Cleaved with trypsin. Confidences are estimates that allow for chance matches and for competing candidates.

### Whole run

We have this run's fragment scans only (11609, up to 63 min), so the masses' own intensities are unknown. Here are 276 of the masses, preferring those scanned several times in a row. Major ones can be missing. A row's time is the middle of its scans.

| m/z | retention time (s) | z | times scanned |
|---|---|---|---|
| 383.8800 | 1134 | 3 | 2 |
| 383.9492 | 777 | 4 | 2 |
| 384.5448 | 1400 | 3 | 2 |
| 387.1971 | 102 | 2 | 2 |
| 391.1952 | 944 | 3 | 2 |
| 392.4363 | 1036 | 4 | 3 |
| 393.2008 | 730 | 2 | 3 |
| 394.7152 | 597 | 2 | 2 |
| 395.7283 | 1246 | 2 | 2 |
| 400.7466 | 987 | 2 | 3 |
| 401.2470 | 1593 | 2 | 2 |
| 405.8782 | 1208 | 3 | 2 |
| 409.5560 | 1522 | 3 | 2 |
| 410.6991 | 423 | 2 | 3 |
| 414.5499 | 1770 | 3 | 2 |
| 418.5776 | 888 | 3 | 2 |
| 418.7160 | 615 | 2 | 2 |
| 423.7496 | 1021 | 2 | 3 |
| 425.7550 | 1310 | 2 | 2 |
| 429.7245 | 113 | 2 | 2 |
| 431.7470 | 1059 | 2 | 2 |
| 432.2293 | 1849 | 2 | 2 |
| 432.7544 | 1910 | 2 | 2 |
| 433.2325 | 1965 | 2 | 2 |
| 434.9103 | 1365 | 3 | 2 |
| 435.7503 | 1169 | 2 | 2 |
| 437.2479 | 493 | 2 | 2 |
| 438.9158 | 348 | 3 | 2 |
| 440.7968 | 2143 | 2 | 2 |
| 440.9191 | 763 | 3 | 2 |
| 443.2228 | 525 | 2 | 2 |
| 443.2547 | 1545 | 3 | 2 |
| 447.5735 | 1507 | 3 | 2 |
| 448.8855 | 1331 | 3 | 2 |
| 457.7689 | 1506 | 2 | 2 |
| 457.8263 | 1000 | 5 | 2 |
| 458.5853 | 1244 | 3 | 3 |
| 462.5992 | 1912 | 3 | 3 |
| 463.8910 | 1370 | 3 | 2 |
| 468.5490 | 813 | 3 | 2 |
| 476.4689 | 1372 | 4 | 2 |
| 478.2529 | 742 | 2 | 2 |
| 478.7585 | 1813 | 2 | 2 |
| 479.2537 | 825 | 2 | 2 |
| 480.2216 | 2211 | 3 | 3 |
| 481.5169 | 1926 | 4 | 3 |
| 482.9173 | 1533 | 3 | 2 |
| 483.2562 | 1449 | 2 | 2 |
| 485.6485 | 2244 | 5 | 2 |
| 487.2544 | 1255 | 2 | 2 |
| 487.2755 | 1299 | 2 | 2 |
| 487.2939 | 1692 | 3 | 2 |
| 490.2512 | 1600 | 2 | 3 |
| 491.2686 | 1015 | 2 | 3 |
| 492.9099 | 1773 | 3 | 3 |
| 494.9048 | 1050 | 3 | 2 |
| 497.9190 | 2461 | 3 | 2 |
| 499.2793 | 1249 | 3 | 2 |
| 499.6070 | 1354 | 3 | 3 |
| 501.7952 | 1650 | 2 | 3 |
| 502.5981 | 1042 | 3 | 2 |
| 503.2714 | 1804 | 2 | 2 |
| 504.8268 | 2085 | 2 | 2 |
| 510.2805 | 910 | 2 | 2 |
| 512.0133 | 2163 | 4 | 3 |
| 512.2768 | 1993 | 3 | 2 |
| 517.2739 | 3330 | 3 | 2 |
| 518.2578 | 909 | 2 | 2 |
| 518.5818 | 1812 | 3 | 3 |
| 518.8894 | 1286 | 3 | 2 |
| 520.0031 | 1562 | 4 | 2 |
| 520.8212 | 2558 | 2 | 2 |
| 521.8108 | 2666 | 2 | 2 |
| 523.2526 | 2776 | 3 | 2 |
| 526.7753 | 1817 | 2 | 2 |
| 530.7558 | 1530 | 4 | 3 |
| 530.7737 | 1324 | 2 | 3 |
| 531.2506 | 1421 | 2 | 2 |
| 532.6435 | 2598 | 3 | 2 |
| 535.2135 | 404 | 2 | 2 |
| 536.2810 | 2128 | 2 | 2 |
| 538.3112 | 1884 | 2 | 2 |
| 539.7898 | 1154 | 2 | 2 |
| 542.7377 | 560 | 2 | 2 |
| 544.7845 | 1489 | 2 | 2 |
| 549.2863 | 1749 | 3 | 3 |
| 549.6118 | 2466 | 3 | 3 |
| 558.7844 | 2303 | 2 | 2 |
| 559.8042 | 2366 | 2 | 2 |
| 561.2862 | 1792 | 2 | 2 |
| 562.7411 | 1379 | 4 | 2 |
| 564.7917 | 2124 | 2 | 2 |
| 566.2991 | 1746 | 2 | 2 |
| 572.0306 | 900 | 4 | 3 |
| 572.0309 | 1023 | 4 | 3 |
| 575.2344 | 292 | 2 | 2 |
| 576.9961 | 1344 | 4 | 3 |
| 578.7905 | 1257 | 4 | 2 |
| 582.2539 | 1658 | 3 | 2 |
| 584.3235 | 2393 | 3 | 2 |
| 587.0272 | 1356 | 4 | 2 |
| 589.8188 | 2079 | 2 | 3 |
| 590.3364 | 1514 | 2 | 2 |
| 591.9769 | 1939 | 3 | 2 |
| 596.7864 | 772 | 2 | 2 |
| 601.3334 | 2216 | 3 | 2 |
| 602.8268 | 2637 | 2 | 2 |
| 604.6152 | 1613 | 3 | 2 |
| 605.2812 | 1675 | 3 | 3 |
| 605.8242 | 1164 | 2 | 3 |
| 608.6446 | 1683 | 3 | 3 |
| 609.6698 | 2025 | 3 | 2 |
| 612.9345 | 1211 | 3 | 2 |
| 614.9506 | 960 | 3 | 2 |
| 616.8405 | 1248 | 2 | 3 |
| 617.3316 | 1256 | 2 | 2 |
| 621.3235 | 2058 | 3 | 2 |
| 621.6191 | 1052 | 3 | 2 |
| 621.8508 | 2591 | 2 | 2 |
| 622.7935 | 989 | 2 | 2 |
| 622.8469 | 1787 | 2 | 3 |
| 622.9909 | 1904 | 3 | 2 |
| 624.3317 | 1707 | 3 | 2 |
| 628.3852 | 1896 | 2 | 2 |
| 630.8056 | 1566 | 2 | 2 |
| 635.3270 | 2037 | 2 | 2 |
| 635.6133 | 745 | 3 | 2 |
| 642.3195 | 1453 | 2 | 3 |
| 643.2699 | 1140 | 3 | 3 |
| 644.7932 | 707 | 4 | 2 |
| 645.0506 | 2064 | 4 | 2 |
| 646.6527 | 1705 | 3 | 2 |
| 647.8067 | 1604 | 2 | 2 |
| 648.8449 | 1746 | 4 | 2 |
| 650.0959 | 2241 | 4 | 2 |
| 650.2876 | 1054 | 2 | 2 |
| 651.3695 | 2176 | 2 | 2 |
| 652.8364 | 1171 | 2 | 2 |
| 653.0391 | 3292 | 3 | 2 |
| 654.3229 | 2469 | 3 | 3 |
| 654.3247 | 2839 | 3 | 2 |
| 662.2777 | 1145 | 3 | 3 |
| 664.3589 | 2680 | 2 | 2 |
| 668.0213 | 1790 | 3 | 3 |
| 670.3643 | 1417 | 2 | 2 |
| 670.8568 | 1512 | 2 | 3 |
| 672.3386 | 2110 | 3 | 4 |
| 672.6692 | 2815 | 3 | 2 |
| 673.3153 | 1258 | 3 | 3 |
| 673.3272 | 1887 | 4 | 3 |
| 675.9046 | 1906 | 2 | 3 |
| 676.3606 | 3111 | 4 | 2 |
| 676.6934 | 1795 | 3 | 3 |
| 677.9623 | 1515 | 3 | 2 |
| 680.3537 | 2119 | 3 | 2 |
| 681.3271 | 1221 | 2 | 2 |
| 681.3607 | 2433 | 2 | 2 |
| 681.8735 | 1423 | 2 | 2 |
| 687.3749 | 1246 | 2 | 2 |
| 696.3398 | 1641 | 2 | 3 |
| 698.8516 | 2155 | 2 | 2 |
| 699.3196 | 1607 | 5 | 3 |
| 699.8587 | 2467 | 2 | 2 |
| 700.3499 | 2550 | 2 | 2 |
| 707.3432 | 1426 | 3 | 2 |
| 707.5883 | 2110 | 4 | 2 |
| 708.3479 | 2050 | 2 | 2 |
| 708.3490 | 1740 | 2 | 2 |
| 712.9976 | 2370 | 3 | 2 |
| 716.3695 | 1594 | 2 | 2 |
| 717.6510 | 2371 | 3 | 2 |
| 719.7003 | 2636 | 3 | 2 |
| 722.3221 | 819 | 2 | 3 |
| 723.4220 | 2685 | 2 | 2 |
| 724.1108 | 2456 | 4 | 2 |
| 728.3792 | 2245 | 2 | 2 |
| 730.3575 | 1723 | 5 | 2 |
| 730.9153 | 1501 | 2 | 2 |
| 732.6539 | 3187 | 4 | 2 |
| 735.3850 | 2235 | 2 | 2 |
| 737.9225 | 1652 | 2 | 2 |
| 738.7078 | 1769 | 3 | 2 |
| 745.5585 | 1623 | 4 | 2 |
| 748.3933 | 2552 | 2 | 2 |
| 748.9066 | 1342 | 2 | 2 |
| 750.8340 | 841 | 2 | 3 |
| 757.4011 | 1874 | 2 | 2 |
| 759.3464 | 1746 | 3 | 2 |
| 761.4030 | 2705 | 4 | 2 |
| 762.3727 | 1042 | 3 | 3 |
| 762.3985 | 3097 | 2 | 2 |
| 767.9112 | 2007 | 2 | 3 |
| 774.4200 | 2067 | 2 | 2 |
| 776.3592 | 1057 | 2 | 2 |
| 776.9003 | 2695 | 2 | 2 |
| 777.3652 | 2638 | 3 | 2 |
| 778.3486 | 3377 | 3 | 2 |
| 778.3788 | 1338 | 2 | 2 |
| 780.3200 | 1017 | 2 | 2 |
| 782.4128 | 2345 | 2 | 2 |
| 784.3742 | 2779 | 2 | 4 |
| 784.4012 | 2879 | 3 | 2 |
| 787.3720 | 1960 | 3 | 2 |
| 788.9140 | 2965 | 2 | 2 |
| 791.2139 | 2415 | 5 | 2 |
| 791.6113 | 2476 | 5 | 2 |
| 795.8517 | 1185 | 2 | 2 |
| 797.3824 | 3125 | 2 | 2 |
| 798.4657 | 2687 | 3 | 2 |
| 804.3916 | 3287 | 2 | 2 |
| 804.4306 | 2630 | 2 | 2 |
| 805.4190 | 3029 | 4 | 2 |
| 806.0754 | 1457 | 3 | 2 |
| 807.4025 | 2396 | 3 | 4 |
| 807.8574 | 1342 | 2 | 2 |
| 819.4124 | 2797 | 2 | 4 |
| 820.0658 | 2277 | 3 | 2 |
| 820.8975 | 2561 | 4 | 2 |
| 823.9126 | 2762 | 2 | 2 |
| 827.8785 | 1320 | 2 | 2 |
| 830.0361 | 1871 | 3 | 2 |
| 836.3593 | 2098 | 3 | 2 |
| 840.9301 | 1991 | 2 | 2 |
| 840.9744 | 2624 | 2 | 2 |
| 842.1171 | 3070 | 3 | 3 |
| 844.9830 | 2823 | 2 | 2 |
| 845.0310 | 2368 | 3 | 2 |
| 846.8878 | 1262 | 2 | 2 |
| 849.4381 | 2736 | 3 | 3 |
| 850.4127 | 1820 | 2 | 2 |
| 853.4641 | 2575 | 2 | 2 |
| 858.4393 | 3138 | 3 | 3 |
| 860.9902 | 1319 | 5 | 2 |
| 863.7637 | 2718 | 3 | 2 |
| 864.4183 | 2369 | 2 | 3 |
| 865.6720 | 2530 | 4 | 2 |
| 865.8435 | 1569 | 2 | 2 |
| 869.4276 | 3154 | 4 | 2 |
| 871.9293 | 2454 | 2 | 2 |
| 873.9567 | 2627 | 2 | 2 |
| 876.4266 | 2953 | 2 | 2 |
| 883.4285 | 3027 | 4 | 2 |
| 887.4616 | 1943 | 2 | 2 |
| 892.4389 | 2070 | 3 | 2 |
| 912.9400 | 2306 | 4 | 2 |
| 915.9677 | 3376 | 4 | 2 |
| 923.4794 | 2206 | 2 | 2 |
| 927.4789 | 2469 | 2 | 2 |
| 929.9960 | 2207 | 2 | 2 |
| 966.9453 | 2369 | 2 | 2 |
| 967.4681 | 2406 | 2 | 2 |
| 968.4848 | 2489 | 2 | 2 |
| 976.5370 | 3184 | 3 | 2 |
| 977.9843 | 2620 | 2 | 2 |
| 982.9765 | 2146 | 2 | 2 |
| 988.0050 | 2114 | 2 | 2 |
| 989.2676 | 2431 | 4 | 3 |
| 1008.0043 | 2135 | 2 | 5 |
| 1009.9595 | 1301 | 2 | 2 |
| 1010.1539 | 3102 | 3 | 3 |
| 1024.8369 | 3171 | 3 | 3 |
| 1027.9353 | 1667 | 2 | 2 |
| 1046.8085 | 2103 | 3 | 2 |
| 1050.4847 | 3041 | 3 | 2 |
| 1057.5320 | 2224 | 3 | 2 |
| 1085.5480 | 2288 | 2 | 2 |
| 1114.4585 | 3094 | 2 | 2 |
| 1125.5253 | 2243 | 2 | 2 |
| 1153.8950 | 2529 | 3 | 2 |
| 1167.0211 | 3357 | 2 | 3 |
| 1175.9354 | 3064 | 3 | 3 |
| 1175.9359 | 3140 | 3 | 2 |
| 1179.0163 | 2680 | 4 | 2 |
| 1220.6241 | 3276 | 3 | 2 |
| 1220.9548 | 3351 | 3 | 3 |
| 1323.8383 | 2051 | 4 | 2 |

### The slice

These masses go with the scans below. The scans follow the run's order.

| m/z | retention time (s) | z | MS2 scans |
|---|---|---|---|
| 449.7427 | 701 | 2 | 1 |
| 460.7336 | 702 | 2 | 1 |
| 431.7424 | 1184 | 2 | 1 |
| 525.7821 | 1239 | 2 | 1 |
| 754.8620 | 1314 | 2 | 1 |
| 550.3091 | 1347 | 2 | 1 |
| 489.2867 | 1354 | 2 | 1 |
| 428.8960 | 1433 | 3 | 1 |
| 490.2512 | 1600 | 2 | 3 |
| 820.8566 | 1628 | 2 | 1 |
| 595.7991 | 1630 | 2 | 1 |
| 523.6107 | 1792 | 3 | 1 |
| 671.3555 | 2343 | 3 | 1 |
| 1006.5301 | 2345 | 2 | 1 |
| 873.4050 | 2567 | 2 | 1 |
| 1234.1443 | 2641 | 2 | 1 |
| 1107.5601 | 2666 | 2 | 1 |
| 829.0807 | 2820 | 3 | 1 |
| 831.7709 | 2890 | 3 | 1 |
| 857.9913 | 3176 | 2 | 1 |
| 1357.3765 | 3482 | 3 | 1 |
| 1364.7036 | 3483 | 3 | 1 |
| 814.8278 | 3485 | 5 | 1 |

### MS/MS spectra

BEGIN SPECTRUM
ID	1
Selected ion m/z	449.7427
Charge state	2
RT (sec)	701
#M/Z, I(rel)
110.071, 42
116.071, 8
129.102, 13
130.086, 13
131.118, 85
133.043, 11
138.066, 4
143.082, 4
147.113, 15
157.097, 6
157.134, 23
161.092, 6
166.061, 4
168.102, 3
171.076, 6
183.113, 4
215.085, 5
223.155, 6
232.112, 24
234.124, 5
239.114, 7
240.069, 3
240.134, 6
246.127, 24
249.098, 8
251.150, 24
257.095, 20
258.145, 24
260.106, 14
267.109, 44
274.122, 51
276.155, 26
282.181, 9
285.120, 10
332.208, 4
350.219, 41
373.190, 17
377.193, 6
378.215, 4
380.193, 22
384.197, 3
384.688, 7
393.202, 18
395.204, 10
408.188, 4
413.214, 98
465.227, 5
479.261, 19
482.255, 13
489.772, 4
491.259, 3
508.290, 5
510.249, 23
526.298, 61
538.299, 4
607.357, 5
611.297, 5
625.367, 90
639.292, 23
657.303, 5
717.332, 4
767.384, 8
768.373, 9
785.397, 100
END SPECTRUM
Fragment assignments: y6 = 785.397, y3 = 413.214, y5 = 625.367, y4 = 526.298, b2 = 274.122, int(HE) = 267.109, imm(H) = 110.071, int(VLH) = 350.219, y2 = 276.155, int(C(cam)V-28) = 232.112, int(LH) = 251.150, a2 = 246.127, y2-18 = 258.145, int(C(cam)VLH) = 510.249, int(LHE) = 380.193, int(VLHE) = 479.261, y6^2 = 393.202, b3 = 373.190, y1 = 147.113, int(C(cam)V) = 260.106, y1-18 = 129.102, y1-17 = 130.086, imm(C(cam)) = 133.043, y3-18 = 395.204, y6-17 = 768.373, int(HE-18) = 249.098, y6-18 = 767.384, y6-17^2 = 384.688, int(HE-28) = 239.114, int(LH-28) = 223.155, y4-18 = 508.290, y5-18 = 607.357, y6-18^2 = 384.197
First choice: LC(cam)VLHEK [high, 99%]

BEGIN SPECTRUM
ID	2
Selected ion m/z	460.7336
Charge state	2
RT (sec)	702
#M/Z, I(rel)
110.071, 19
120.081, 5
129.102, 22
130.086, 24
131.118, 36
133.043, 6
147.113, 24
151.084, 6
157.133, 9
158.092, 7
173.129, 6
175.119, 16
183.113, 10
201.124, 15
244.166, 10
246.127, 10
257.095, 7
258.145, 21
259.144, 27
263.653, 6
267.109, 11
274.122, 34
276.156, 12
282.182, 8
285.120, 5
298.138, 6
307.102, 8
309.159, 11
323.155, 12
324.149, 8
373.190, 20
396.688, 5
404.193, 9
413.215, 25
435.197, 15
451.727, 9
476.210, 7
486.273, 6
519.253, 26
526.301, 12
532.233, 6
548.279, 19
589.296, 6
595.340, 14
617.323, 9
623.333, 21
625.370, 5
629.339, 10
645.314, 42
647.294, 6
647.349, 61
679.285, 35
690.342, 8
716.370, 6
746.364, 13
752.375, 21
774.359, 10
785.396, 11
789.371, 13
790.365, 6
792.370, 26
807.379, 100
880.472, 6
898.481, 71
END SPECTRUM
Against scan 1, the neutral mass is about 21.98 Da heavier. The peaks in common include that scan's b2, b3 and y1. Moved by the same mass: scan 1's y2 to 298.138, y3 to 435.197, y4 to 548.279, y5 to 647.349, y6 to 807.379.
Fragment assignments: y6 = 807.379, y5 = 647.349, b2 = 274.122, y1-17 = 130.086, y1 = 147.113, y1-18 = 129.102, b5 = 623.333, b3 = 373.190, y4 = 548.279, imm(H) = 110.071, y3 = 435.197, a5 = 595.340, a6 = 746.364, y6-18 = 789.371, b6 = 774.359, y5-18 = 629.339, a2 = 246.127, y6^2 = 404.193, precursor-18^2 = 451.727, y2 = 298.138, imm(C(cam)) = 133.043, b4 = 486.273
First choice: LC(cam)VLHEK with a sodium ion in place of a proton (+21.982 Da) (unlocalised) [fairly high, 90%]

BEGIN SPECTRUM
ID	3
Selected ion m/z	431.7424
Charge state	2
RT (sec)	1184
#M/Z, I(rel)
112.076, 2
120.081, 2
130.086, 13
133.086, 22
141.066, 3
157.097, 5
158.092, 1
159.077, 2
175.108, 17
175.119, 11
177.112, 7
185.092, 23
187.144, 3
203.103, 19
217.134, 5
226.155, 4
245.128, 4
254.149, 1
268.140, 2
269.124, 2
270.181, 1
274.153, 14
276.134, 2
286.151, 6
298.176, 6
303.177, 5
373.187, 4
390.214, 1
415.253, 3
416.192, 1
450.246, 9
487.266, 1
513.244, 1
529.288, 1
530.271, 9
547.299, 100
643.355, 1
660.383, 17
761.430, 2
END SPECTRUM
Fragment assignments: y4 = 547.299, b2-18 = 185.092, b2 = 203.103, y5 = 660.383, a2 = 175.108, y4^2 = 274.153, y1 = 175.119, y3 = 450.246, y4-17 = 530.271, y2-17 = 286.151, b3-18 = 298.176, int(PF-28) = 217.134, y2 = 303.177, int(PFQ) = 373.187, int(PF) = 245.128, y6 = 761.430, int(FQ) = 276.134, imm(F) = 120.081, y4-18 = 529.288, y5-17 = 643.355, y1-17 = 158.092
First choice: TTIPFQR [high, 99%]

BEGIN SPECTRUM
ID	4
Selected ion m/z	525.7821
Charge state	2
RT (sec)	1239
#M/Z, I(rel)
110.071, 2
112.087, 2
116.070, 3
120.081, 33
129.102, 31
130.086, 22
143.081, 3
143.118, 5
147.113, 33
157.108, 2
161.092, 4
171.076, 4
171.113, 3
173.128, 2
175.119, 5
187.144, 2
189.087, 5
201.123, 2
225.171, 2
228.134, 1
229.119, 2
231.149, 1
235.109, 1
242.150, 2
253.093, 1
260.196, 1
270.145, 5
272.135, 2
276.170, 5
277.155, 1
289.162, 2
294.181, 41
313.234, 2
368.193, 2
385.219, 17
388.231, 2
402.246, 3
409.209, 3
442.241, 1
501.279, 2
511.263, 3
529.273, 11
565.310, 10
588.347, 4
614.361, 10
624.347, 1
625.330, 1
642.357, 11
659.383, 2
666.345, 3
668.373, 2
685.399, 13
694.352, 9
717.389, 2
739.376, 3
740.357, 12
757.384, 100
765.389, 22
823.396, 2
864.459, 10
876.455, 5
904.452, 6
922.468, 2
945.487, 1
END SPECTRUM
Fragment assignments: b7 = 757.384, y2 = 294.181, imm(F) = 120.081, y1 = 147.113, y1-18 = 129.102, y1-17 = 130.086, b3 = 385.219, b7-17 = 740.357, b5 = 529.273, b6 = 642.357, a6 = 614.361, b8 = 904.452, a8 = 876.455, y2-18 = 276.170, b5-18 = 511.263, b7-18 = 739.376, y6 = 666.345, y3 = 409.209, b3-17 = 368.193, imm(R-17) = 112.087, int(LD) = 229.119, a5 = 501.279, int(SL-28) = 173.128, int(SL) = 201.123, b6-17 = 625.330, b6-18 = 624.347, y2-17 = 277.155, b4 = 442.241
First choice: RLDGSLDFK [high, 99%]

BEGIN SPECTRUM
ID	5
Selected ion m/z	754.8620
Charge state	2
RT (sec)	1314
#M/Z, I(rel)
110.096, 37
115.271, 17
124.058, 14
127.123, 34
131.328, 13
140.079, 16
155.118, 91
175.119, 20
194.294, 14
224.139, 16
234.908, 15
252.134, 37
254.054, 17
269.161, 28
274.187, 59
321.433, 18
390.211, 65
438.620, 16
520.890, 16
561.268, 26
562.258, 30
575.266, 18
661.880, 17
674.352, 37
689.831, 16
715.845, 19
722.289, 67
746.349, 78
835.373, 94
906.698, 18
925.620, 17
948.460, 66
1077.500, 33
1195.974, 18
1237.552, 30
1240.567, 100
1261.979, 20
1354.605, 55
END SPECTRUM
Fragment assignments: y10 = 1240.567, y7 = 835.373, b1 = 155.118, precursor-17^2 = 746.349, y6 = 722.289, y8 = 948.460, y3 = 390.211, y11 = 1354.605, b5 = 674.352, b2-17 = 252.134, a1 = 127.123, y9 = 1077.500, y5 = 562.258, b2 = 269.161, b4 = 561.268, y1 = 175.119
First choice: (+26)-KNYELLC(cam)GDNTR [fairly high, 90%]

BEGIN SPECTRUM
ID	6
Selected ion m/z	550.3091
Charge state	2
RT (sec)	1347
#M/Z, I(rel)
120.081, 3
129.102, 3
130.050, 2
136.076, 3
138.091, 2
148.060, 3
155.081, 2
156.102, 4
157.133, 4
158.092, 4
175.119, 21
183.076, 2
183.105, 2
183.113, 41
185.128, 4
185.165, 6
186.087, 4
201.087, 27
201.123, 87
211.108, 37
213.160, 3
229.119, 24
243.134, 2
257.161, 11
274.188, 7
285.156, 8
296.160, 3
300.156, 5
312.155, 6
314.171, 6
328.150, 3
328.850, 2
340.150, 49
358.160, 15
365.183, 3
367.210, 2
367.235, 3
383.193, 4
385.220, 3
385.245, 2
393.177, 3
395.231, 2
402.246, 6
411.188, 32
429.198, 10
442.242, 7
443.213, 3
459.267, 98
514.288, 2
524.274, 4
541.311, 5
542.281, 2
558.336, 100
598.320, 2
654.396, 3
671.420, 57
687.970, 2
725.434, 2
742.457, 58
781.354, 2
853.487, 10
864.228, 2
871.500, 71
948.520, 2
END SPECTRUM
Fragment assignments: y5 = 558.336, y4 = 459.267, a2 = 201.123, y8 = 871.500, y7 = 742.457, y6 = 671.420, b3-18 = 340.150, b2-18 = 211.108, b4-18 = 411.188, int(EA) = 201.087, b2 = 229.119, y1 = 175.119, b3 = 358.160, y2-17 = 257.161, y8-18 = 853.487, b4 = 429.198, int(VGQ) = 285.156, y4-17 = 442.242, y2 = 274.188, y3 = 402.246, int(LV-28) = 185.165, int(EAL) = 314.171, int(VEA) = 300.156, int(AL) = 185.128, y1-17 = 158.092, b5-18 = 524.274, int(GQ) = 186.087, int(AL-28) = 157.133, y6-17 = 654.396, int(LV) = 213.160, int(EAL-18) = 296.160, y3-17 = 385.220, int(EA-18) = 183.076, y7-17 = 725.434, b5 = 542.281, a5 = 514.288
First choice: EVEALVGQVR [high, 99%]

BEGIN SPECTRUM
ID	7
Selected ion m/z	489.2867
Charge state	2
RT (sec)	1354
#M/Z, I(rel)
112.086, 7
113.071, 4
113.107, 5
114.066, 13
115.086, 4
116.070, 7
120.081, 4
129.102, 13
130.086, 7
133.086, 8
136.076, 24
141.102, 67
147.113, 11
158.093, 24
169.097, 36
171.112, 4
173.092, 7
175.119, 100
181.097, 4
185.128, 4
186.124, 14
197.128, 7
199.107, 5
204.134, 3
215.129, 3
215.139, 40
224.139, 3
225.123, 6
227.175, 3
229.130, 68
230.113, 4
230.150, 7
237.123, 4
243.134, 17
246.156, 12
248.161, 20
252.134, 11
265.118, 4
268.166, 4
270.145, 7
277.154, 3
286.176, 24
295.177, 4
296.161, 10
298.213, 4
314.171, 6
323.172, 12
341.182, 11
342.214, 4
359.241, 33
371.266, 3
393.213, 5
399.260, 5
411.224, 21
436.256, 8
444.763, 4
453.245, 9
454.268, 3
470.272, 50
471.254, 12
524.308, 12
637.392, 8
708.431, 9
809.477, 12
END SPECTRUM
Fragment assignments: a2 = 141.102, b2 = 169.097, imm(Y) = 136.076, int(TAL) = 286.176, y3 = 411.224, y2 = 248.161, y1-18 = 129.102, y7 = 809.477, y4 = 524.308, b4-18 = 323.172, y1 = 147.113, b3-18 = 252.134, b4 = 341.182, y6 = 708.431, y5 = 637.392, b5-18 = 436.256, y1-17 = 130.086, b3 = 270.145, y2-18 = 230.150, int(TALI) = 399.260, y3-18 = 393.213, int(TAL-18) = 268.166, int(ALI) = 298.213, b5 = 454.268
First choice: (+26)-AATALIYTK [medium, 75%] / anything else [very low, 25%]

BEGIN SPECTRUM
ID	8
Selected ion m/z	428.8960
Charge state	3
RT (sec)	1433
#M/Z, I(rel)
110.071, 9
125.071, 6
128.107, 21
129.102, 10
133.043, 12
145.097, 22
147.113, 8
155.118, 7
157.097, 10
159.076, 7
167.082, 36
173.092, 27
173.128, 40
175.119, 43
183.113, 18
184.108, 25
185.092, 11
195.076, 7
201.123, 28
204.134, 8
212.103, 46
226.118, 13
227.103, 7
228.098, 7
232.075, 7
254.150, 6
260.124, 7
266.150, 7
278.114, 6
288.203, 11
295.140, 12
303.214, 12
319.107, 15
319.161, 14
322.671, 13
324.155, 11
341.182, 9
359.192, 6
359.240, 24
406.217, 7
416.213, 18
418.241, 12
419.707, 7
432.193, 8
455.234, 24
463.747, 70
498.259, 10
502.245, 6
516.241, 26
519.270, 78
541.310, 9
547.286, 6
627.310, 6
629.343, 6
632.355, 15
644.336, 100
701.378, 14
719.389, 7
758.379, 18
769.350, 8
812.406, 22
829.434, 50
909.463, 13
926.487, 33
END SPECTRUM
Fragment assignments: y4 = 519.270, y8^2 = 463.747, y7 = 829.434, y1 = 175.119, a2 = 173.128, int(SP-18) = 167.082, y8 = 926.487, b2 = 201.123, int(TA) = 173.092, y8-17^2 = 455.234, y3 = 359.240, y7-17 = 812.406, int(TA-28) = 145.097, b2-18 = 183.113, y5 = 632.355, y6 = 701.378, y8-17 = 909.463, int(PQ) = 226.118, int(PQS(-h2o)) = 295.140, imm(C(cam)) = 133.043, int(SP) = 185.092, y2 = 288.203, int(SP-28) = 157.097, y9-18^2 = 498.259, b4-18 = 341.182, int(TAS) = 260.124, y7-18^2 = 406.217, int(AS) = 159.076, int(C(cam)A) = 232.075, b4 = 359.192, b3-18 = 254.150, y4-17 = 502.245
First choice: VTASPQS(-h2o)LC(cam)ALR [fairly high, 90%]

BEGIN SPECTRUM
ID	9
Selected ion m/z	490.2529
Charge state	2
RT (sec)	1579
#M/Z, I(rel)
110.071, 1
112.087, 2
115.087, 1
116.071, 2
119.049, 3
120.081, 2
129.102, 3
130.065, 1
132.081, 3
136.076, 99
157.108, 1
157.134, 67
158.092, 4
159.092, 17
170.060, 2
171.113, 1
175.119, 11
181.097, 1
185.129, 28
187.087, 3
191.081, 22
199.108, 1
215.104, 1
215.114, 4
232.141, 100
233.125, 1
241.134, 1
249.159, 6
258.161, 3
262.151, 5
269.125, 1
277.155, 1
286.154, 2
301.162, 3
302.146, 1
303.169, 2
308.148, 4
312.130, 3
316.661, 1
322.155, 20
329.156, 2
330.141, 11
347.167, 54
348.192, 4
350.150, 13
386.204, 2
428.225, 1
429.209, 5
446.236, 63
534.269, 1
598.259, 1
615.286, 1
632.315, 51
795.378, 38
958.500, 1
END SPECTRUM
Fragment assignments: y2 = 232.141, imm(Y) = 136.076, a2 = 157.134, y4 = 446.236, y3 = 347.167, y5 = 632.315, y6 = 795.378, b2 = 185.129, int(YW-28) = 322.155, imm(W) = 159.092, int(YW) = 350.150, y3-17 = 330.141, y1 = 175.119, int(LY-28) = 249.159, y4-17 = 429.209, y1-17 = 158.092, y2-17 = 215.114, y5-17^2 = 308.148, b3 = 348.192, int(WV-28) = 258.161, imm(R-17) = 112.087, y3-18 = 329.156, int(WV) = 286.154, y5-17 = 615.286, y4-18 = 428.225, b4 = 534.269, y5^2 = 316.661, int(VN(deam)) = 215.104, y1-18 = 157.108, int(LY) = 277.155
First choice: ALYWVN(deam)GR [high, 99%]

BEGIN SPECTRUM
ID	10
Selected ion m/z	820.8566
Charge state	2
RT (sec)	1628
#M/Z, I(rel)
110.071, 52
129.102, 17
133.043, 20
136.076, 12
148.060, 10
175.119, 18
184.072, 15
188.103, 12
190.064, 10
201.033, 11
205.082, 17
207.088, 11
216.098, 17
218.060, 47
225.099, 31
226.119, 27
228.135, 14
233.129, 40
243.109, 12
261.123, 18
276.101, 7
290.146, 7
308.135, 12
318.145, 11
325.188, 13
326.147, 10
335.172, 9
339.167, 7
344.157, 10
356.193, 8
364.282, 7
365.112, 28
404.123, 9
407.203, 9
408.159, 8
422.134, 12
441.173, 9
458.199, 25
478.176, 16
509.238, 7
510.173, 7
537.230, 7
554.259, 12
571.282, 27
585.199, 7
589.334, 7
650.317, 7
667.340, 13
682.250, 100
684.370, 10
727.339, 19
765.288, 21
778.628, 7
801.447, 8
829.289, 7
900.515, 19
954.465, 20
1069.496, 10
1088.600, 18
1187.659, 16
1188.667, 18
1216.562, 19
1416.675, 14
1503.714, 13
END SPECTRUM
Fragment assignments: y6 = 682.250, y3 = 365.112, b5 = 571.282, b4 = 458.199, y7-64 = 765.288, imm(C(cam)) = 133.043, y2 = 205.082, b2 = 216.098, int(PYGC(cam)) = 478.176, b6-17 = 667.340, b5-17 = 554.259, a2 = 188.103, imm(Y) = 136.076, y4 = 422.134, int(PYG) = 318.145, b3-18 = 326.147, y1 = 148.060, b3 = 344.157, b6 = 684.370, b4-17 = 441.173, y4-18 = 404.123, int(QNL) = 356.193, int(M(ox)PY) = 408.159, y5 = 585.199, y7 = 829.289
First choice: NTQNLLQM(ox)PYGC(cam)GE [high, 99%]

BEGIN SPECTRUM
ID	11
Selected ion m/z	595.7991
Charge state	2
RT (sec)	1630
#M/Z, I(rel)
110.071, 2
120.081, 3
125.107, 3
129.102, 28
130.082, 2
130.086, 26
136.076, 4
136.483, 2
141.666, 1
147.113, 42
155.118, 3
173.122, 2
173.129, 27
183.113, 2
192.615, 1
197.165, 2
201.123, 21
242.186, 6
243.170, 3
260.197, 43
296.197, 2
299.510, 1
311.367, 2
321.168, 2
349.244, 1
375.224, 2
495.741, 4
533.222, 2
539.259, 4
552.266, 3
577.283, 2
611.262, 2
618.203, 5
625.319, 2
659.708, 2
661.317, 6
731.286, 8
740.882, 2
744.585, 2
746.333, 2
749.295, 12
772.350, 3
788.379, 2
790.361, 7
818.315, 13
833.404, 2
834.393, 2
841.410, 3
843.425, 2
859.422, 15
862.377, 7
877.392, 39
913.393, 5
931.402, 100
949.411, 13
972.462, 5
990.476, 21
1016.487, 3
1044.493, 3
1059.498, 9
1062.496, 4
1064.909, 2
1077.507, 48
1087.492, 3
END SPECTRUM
Fragment assignments: b8 = 931.402, y9 = 1077.507, y2 = 260.197, y1 = 147.113, y7 = 877.392, y1-18 = 129.102, a2 = 173.129, y1-17 = 130.086, b2 = 201.123, y8 = 990.476, y9-18 = 1059.498, y6 = 790.361, y2-18 = 242.186, y8-18 = 972.462, b8-18 = 913.393, imm(Y) = 136.076, y9^2 = 539.259, y8^2 = 495.741, y6-18 = 772.350, b5 = 552.266, b9 = 1044.493, a9 = 1016.487, y2-17 = 243.170, b3-18 = 296.197, b2-18 = 183.113, y3 = 375.224
First choice: LSISETYDLK with a sodium ion in place of a proton (+21.982 Da) (unlocalised) [fairly high, 90%]

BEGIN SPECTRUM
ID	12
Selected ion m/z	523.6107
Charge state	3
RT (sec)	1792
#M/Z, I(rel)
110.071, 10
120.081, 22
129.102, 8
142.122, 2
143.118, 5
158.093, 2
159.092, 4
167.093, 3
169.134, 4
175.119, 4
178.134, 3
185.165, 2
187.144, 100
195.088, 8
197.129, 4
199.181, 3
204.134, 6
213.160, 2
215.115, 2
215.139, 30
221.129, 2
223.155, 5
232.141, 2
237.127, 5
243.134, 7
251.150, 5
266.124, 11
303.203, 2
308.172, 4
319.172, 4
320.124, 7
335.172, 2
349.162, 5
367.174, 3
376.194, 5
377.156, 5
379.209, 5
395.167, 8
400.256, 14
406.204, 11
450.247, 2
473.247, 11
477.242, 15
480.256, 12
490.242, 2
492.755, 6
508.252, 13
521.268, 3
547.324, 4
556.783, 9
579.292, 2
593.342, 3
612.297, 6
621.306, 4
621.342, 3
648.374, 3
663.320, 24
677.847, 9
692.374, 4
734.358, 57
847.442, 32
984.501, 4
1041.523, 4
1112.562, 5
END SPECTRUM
Fragment assignments: a2 = 187.144, y7 = 734.358, y8 = 847.442, b2 = 215.139, y6 = 663.320, y5 = 477.242, int(AGH) = 266.124, y4 = 406.204, imm(H) = 110.071, y13^2 = 677.847, y11^2 = 556.783, int(EAGH) = 395.167, int(GH) = 195.088, int(LE) = 243.134, y9^2 = 492.755, y12-18^2 = 612.297, y11 = 1112.562, int(HI-28) = 223.155, int(AGHI) = 379.209, int(HI) = 251.150, y10 = 1041.523, y1 = 175.119, y12^2 = 621.306, y9 = 984.501, y3 = 319.172, imm(W) = 159.092, b2-18 = 197.129, int(GHI) = 308.172, int(GH-28) = 167.093, y10^2 = 521.268, y1-17 = 158.093, y2-17 = 215.115, y2 = 232.141
First choice: TLLEAGHIAWASSGR [high, 99%]

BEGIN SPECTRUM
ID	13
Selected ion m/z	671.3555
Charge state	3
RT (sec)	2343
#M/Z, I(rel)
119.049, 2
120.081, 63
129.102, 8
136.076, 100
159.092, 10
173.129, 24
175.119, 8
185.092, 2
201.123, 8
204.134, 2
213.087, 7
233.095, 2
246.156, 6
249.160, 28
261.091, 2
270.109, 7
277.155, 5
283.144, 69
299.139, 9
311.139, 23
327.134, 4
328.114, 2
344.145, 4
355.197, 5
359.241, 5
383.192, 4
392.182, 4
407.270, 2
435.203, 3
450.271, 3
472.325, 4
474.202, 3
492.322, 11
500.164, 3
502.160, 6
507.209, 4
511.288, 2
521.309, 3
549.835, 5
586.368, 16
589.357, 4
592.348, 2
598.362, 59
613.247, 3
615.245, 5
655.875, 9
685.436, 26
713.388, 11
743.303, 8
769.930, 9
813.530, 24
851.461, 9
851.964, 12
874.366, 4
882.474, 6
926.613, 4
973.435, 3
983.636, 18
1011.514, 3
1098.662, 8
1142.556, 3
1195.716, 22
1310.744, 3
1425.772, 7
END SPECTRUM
Fragment assignments: imm(Y) = 136.076, a2 = 283.144, imm(F) = 120.081, y11^2 = 598.362, int(YI-28) = 249.160, y6 = 685.436, y7 = 813.530, b2 = 311.139, y11 = 1195.716, y9 = 983.636, y5 = 586.368, y15^2 iso1 = 851.964, y13^2 = 713.388, y9^2 = 492.322, y12^2 = 655.875, y14^2 = 769.930, y15^2 = 851.461, int(YY-28) = 299.139, y10 = 1098.662, y1 = 175.119, int(PDG) = 270.109, y13 = 1425.772, int(DP) = 213.087, y2 = 246.156, y10^2 = 549.835, int(YI) = 277.155, y3 = 359.241, y8 = 926.613, y4 = 472.325, y11-18^2 = 589.357, int(PDGL) = 383.192, int(YIDD) = 507.209, int(IDD) = 344.145, int(YY) = 327.134, int(YID) = 392.182, b3 = 474.202, y12 = 1310.744, int(DDP) = 328.114, int(PDGLK) = 511.288, y7^2 = 407.270, int(DP-28) = 185.092
First choice: FYYIDDPDGLKVNIIAR [high, 99%]

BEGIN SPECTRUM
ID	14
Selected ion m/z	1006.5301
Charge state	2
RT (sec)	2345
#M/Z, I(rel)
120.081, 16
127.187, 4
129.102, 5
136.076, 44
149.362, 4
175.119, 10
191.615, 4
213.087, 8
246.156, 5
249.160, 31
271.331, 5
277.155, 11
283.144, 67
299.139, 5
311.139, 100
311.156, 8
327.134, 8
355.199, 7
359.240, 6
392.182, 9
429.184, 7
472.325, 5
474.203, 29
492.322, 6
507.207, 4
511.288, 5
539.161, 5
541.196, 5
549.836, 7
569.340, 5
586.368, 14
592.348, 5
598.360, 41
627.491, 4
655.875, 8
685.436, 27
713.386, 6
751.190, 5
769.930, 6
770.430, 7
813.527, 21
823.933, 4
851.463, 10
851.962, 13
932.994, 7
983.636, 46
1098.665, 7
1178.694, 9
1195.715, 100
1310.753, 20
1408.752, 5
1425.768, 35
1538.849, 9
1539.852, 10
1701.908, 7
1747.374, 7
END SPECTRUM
The same neutral mass as scan 13, at another charge and at about the same time. Shared peaks include that scan's y11, y11^2, y12, y12^2, y13, y13^2, y14^2 and y15^2.
Fragment assignments: b2 = 311.139, y11 = 1195.715, a2 = 283.144, y9 = 983.636, imm(Y) = 136.076, y11^2 = 598.360, y13 = 1425.768, int(YI-28) = 249.160, b3 = 474.203, y6 = 685.436, y7 = 813.527, y12 = 1310.753, imm(F) = 120.081, y5 = 586.368, y15^2 iso1 = 851.962, int(YI) = 277.155, y14 iso1 = 1539.852, y15^2 = 851.463, y1 = 175.119, y14 = 1538.849, int(YID) = 392.182, y11-17 = 1178.694, int(YY) = 327.134, int(DP) = 213.087, y12^2 = 655.875, y16^2 = 932.994, y14^2 iso1 = 770.430, y10^2 = 549.836, y15 = 1701.908, y10 = 1098.665, y3 = 359.240, y14^2 = 769.930, y9^2 = 492.322, y13^2 = 713.386, y13-17 = 1408.752, y4 = 472.325, y2 = 246.156, y5-17 = 569.340, int(PDGLK) = 511.288, int(YY-28) = 299.139, int(YIDD) = 507.207
First choice: FYYIDDPDGLKVNIIAR [high, 99%]

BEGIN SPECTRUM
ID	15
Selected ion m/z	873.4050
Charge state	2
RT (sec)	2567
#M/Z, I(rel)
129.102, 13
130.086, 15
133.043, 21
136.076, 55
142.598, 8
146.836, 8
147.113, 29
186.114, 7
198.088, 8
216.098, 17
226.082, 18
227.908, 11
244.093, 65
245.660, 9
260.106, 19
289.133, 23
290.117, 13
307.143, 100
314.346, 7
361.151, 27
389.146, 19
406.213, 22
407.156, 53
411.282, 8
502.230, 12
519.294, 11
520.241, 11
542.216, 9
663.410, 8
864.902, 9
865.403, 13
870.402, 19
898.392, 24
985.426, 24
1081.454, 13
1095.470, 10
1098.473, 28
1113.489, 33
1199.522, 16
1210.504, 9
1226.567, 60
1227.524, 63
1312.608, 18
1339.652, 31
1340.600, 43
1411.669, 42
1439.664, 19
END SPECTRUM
Fragment assignments: y2 = 307.143, b2 = 244.093, b10 = 1227.524, y10 = 1226.567, imm(Y) = 136.076, b3 = 407.156, b11 = 1340.600, a12 = 1411.669, y9 = 1113.489, y11 = 1339.652, y1 = 147.113, b9 = 1098.473, y8 = 985.426, y2-18 = 289.133, y3 = 406.213, imm(C(cam)) = 133.043, b12 = 1439.664, b3-18 = 389.146, y7 = 870.402, int(VC(cam)) = 260.106, a11 = 1312.608, b2-18 = 226.082, a2 = 216.098, a10 = 1199.522, y1-17 = 130.086, y1-18 = 129.102, y2-17 = 290.117, b9-17 = 1081.454, b4-18 = 502.230, y4 = 519.294, b4 = 520.241, y9-18 = 1095.470
First choice: ENYLIQDAEEIVC(cam)K + a sodium ion in place of a proton (+21.982 Da) (site open) [fairly high, 90%]

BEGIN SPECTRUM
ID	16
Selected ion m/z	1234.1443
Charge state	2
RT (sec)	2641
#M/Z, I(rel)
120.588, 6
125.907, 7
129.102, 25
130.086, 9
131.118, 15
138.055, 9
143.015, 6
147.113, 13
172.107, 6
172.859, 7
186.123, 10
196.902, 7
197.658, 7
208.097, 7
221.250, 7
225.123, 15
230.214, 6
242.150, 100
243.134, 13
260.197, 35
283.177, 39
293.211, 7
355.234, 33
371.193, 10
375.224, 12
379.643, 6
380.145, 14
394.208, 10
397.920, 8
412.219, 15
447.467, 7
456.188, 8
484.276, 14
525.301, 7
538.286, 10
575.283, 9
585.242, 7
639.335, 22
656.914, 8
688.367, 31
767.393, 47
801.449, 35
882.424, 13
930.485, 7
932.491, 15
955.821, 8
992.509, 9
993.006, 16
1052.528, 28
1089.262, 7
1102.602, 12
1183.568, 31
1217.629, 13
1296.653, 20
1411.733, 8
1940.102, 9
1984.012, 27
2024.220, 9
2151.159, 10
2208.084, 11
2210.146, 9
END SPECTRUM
Fragment assignments: b2 = 242.150, y7 = 767.393, int(PGK) = 283.177, y2 = 260.197, b3 = 355.234, y11 = 1183.568, int(PGKEYL) = 688.367, y10 = 1052.528, y18 = 1984.012, y1-18 = 129.102, y5 = 639.335, y12 = 1296.653, y18^2 iso1 = 993.006, int(EPGK) = 412.219, b2-17 = 225.123, int(TYD) = 380.145, b4 = 484.276, y1 = 147.113, y8 = 882.424, int(LE) = 243.134, y3 = 375.224, b20 = 2208.084, y4 = 538.286, int(QLE) = 371.193, int(GK) = 186.123, int(PGKEY) = 575.283, y18^2 = 992.509, y1-17 = 130.086
First choice: LQLEPGKEYLIMGLDGATYDLK [high, 99%]

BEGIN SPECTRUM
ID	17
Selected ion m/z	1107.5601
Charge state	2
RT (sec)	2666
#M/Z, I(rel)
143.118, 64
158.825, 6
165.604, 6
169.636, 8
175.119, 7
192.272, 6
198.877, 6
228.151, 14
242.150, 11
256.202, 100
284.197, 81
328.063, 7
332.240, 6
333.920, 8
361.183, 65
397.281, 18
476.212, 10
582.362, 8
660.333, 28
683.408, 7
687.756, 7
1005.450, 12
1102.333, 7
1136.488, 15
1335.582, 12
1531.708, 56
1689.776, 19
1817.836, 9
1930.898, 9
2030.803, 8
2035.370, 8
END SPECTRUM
Fragment assignments: a2 = 256.202, b2 = 284.197, y3 = 361.183, a1 = 143.118, y14 = 1531.708, y6 = 660.333, y16 = 1689.776, b3 = 397.281, y10 = 1136.488, y12 = 1335.582, y9 = 1005.450, int(LQ) = 242.150, y4 = 476.212, y17 = 1817.836, b5 = 582.362, y1 = 175.119, b6 = 683.408
First choice: (cam)-ILLQGTPVAQMTEDAIDGER [medium, 70%] / anything else [very low, 30%]

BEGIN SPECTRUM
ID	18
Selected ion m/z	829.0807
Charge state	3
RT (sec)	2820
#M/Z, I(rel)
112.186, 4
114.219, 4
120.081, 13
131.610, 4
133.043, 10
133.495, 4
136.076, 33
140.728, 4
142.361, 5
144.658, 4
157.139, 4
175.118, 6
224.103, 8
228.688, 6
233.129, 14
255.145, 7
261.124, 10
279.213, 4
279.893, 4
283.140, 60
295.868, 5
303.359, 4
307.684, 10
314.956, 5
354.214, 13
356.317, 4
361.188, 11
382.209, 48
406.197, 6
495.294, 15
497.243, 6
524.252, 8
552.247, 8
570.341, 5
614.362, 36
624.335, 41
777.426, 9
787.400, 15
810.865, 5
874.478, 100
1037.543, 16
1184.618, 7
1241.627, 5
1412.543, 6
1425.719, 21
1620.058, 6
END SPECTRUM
Fragment assignments: y7 = 874.478, b3 = 283.140, b4 = 382.209, b6 = 624.335, y5 = 614.362, imm(Y) = 136.076, y12 = 1425.719, y8 = 1037.543, b5 = 495.294, b7 = 787.400, int(YP-28) = 233.129, a4 = 354.214, imm(F) = 120.081, imm(C(cam)) = 133.043, y5^2 = 307.684, int(YP) = 261.124, y6 = 777.426, int(PSGFY) = 552.247, a3 = 255.145, y9 = 1184.618, y1 = 175.118, int(LEY) = 406.197, y10 = 1241.627
First choice: (+26)-AGQVLEYLC(cam)PSGFYPYPTQIR [fairly high, 90%]

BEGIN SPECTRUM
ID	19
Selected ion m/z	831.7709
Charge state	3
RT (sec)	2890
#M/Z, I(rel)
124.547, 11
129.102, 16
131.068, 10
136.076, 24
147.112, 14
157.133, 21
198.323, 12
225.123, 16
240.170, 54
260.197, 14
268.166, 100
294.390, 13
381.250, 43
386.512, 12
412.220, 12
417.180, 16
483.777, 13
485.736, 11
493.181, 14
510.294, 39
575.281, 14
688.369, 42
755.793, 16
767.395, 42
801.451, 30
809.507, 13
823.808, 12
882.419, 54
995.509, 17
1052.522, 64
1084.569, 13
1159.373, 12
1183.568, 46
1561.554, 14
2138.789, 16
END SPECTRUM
Relative to scan 16, this peptide measures about 26.02 Da heavier. Recurring here: that scan's y1, y2, y7, y8, y10 and y11. Moved by the same mass: that scan's b2 to 268.166, b3 to 381.250, b4 to 510.294.
Fragment assignments: b2 = 268.166, y10 = 1052.522, y8 = 882.419, a2 = 240.170, y11 = 1183.568, b3 = 381.250, y7 = 767.395, int(PGKEYL) = 688.369, b4 = 510.294, imm(Y) = 136.076, y9 = 995.509, int(MGLD) = 417.180, y1-18 = 129.102, int(PGKEY) = 575.281, y2 = 260.197, y1 = 147.112, b9 = 1084.569, int(EPGK) = 412.220
First choice: (+26)-LQLEPGKEYLIMGLDGATYDLK [fairly high, 90%]

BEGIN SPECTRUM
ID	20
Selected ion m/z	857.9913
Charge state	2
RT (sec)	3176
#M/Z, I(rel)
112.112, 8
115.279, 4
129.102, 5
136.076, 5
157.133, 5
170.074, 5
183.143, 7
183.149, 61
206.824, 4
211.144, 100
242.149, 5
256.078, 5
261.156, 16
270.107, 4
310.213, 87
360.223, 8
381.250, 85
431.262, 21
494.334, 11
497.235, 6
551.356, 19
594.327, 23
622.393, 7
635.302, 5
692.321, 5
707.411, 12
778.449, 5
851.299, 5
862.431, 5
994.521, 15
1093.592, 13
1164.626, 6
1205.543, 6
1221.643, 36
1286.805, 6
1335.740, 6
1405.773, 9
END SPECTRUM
Fragment assignments: no assignments
First choice: no peptide assigned

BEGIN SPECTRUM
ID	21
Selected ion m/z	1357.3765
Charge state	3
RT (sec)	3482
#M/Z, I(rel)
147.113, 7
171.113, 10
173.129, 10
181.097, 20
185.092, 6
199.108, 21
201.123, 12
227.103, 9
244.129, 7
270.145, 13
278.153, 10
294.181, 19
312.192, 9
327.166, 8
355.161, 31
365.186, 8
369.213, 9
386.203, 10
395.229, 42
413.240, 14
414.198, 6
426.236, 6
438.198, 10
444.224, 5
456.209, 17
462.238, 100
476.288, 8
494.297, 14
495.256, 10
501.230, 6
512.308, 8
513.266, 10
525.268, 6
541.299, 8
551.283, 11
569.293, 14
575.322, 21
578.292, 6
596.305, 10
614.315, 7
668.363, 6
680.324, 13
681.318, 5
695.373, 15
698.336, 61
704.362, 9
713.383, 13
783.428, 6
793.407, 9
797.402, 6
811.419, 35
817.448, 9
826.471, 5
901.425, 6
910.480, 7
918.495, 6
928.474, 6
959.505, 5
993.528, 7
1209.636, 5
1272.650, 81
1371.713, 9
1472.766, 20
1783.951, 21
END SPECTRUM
Fragment assignments: y4 = 462.238, y11 = 1272.650, int(PEQTLE) = 698.336, int(PEQ) = 355.161, int(PT) = 199.108, y5 = 575.322, y16 = 1783.951, int(PT-18) = 181.097, y13 = 1472.766, int(LPT-18) = 294.181, int(PEQT) = 456.209, int(PTIT) = 413.240, int(PEQTL) = 569.293, b8-18 = 713.383, b3-18 = 270.145, b2 = 201.123, y2 = 278.153, int(VA) = 171.113, int(NTVA) = 386.203, b6-18 = 513.266, a2 = 173.129, int(PE) = 227.103, int(LPT) = 312.192, y6 = 704.362, y12 = 1371.713, b4-18 = 369.213, y7 = 817.448, y3 = 365.186, int(PTITV) = 512.308, int(SVG) = 244.129, b7-18 = 614.315, y1 = 147.113, int(NIAD) = 414.198, b5-18 = 426.236, int(PS) = 185.092, y8 = 918.495, y4-18 = 444.224, b9-18 = 826.471, b10 = 959.505
First choice: SISVGSTVLDLNTVASNIADSELPTITVPEQTLEIPSMK [fairly high, 90%]

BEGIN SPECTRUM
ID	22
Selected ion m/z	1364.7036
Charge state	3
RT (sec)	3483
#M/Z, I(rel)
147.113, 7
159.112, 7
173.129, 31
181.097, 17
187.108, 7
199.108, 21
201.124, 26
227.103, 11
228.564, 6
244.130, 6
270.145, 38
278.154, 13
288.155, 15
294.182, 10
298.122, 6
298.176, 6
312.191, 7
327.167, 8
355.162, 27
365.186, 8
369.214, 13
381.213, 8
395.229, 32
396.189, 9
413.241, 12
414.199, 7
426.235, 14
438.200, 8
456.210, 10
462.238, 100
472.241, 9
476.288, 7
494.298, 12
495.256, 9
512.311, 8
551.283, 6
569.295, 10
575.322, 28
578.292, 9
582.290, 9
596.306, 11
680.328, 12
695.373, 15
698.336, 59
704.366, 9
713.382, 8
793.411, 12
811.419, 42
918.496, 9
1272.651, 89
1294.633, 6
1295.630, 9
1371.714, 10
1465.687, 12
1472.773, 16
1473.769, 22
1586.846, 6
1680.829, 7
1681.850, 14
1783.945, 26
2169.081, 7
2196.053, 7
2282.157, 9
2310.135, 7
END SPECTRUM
Fragment assignments: y4 = 462.238, y11 = 1272.651, int(PEQTLE) = 698.336, b3-18 = 270.145, a2 = 173.129, y5 = 575.322, int(PEQ) = 355.162, b2 = 201.124, y16 = 1783.945, y13 iso1 = 1473.769, int(PT) = 199.108, int(PT-18) = 181.097, y13 = 1472.773, b3 = 288.155, b5-18 = 426.235, b4-18 = 369.214, y2 = 278.154, int(PTIT) = 413.241, int(PE) = 227.103, int(LPT-18) = 294.182, int(PEQT) = 456.210, int(PEQTL) = 569.295, y12 = 1371.714, y6 = 704.366, y21-17 = 2282.157, y8 = 918.496, int(EQTL) = 472.241, int(PTITV) = 512.311, y3 = 365.186, b8-18 = 713.382, b22 = 2196.053, b17 = 1680.829, int(LPT) = 312.191, y1 = 147.113, int(NIAD) = 414.199, int(SV-28) = 159.112, int(SV) = 187.108, int(TVP) = 298.176, int(SVG) = 244.130
First choice: SISVGSTVLDLNTVASNIADSELPTITVPEQTLEIPSMK + a sodium ion in place of a proton (+21.982 Da) (site open) [low, 40%] / anything else [low, 60%]

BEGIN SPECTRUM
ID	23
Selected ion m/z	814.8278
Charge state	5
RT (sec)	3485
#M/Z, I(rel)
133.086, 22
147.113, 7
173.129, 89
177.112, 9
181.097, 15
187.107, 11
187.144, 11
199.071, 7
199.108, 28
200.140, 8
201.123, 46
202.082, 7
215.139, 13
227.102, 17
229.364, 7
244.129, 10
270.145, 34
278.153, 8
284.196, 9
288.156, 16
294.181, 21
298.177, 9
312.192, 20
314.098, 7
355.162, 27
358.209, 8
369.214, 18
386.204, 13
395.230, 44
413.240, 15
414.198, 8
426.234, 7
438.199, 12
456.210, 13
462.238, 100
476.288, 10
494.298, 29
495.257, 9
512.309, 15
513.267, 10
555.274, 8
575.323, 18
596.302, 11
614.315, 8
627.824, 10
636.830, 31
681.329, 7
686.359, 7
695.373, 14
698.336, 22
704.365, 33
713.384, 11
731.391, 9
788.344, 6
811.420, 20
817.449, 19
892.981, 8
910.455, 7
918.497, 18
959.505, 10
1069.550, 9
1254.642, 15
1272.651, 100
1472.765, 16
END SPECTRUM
The same neutral mass as scan 21, at another charge and at about the same time. Recurring here: that scan's y2, y4, y5, y6, y7, y8, y11 and y13.
Fragment assignments: y4 = 462.238, y11 = 1272.651, a2 = 173.129, b2 = 201.123, b3-18 = 270.145, y6 = 704.365, y11^2 = 636.830, int(PT) = 199.108, int(PEQ) = 355.162, int(PEQTLE) = 698.336, int(LPT-18) = 294.181, int(LPT) = 312.192, precursor-17^5 = 811.420, y7 = 817.449, y8 = 918.497, b4-18 = 369.214, y5 = 575.323, int(PE) = 227.102, y13 = 1472.765, b3 = 288.156, int(PTIT) = 413.240, int(PTITV) = 512.309, y11-18 = 1254.642, int(PT-18) = 181.097, int(TI) = 215.139, int(NTVA) = 386.204, int(PEQT) = 456.210, int(TI-28) = 187.144, b8-18 = 713.384, int(SV) = 187.107, b10 = 959.505, y11-18^2 = 627.824, b6-18 = 513.267, int(SVG) = 244.129, int(TVP) = 298.177, b8 = 731.391, b7-18 = 614.315, y2 = 278.153, int(NIAD) = 414.198, y1 = 147.113, b5-18 = 426.234, y12^2 = 686.359, int(SN) = 202.082
First choice: SISVGSTVLDLNTVASNIADSELPTITVPEQTLEIPSMK [fairly high, 90%]

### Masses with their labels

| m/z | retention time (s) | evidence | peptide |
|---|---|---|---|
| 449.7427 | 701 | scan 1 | LC(cam)VLHEK |
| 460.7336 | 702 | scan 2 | LC(cam)VLHEK with a sodium ion in place of a proton (+21.982 Da) (unlocalised) |
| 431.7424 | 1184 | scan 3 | TTIPFQR |
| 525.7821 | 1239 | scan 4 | RLDGSLDFK |
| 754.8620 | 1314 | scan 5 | (+26)-KNYELLC(cam)GDNTR |
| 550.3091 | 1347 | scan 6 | EVEALVGQVR |
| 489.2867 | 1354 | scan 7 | (+26)-AATALIYTK (uncertain) |
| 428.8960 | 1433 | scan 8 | VTASPQS(-h2o)LC(cam)ALR |
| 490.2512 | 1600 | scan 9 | ALYWVN(deam)GR |
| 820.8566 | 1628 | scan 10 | NTQNLLQM(ox)PYGC(cam)GE |
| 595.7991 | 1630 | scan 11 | LSISETYDLK with a sodium ion in place of a proton (+21.982 Da); the site is not settled |
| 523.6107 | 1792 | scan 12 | TLLEAGHIAWASSGR |
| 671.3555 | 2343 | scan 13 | FYYIDDPDGLKVNIIAR |
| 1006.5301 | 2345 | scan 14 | FYYIDDPDGLKVNIIAR |
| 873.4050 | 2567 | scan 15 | ENYLIQDAEEIVC(cam)K plus a sodium ion in place of a proton (+21.982 Da), site not determined |
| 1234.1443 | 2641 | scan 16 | LQLEPGKEYLIMGLDGATYDLK |
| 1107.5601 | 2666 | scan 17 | (cam)-ILLQGTPVAQMTEDAIDGER (uncertain) |
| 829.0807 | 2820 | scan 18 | (+26)-AGQVLEYLC(cam)PSGFYPYPTQIR |
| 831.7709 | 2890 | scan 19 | (+26)-LQLEPGKEYLIMGLDGATYDLK |
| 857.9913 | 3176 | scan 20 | no label |
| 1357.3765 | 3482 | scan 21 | SISVGSTVLDLNTVASNIADSELPTITVPEQTLEIPSMK |
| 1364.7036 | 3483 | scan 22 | SISVGSTVLDLNTVASNIADSELPTITVPEQTLEIPSMK, carrying a sodium ion in place of a proton (+21.982 Da) at an undetermined site (only a guess) |
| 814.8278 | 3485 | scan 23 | SISVGSTVLDLNTVASNIADSELPTITVPEQTLEIPSMK |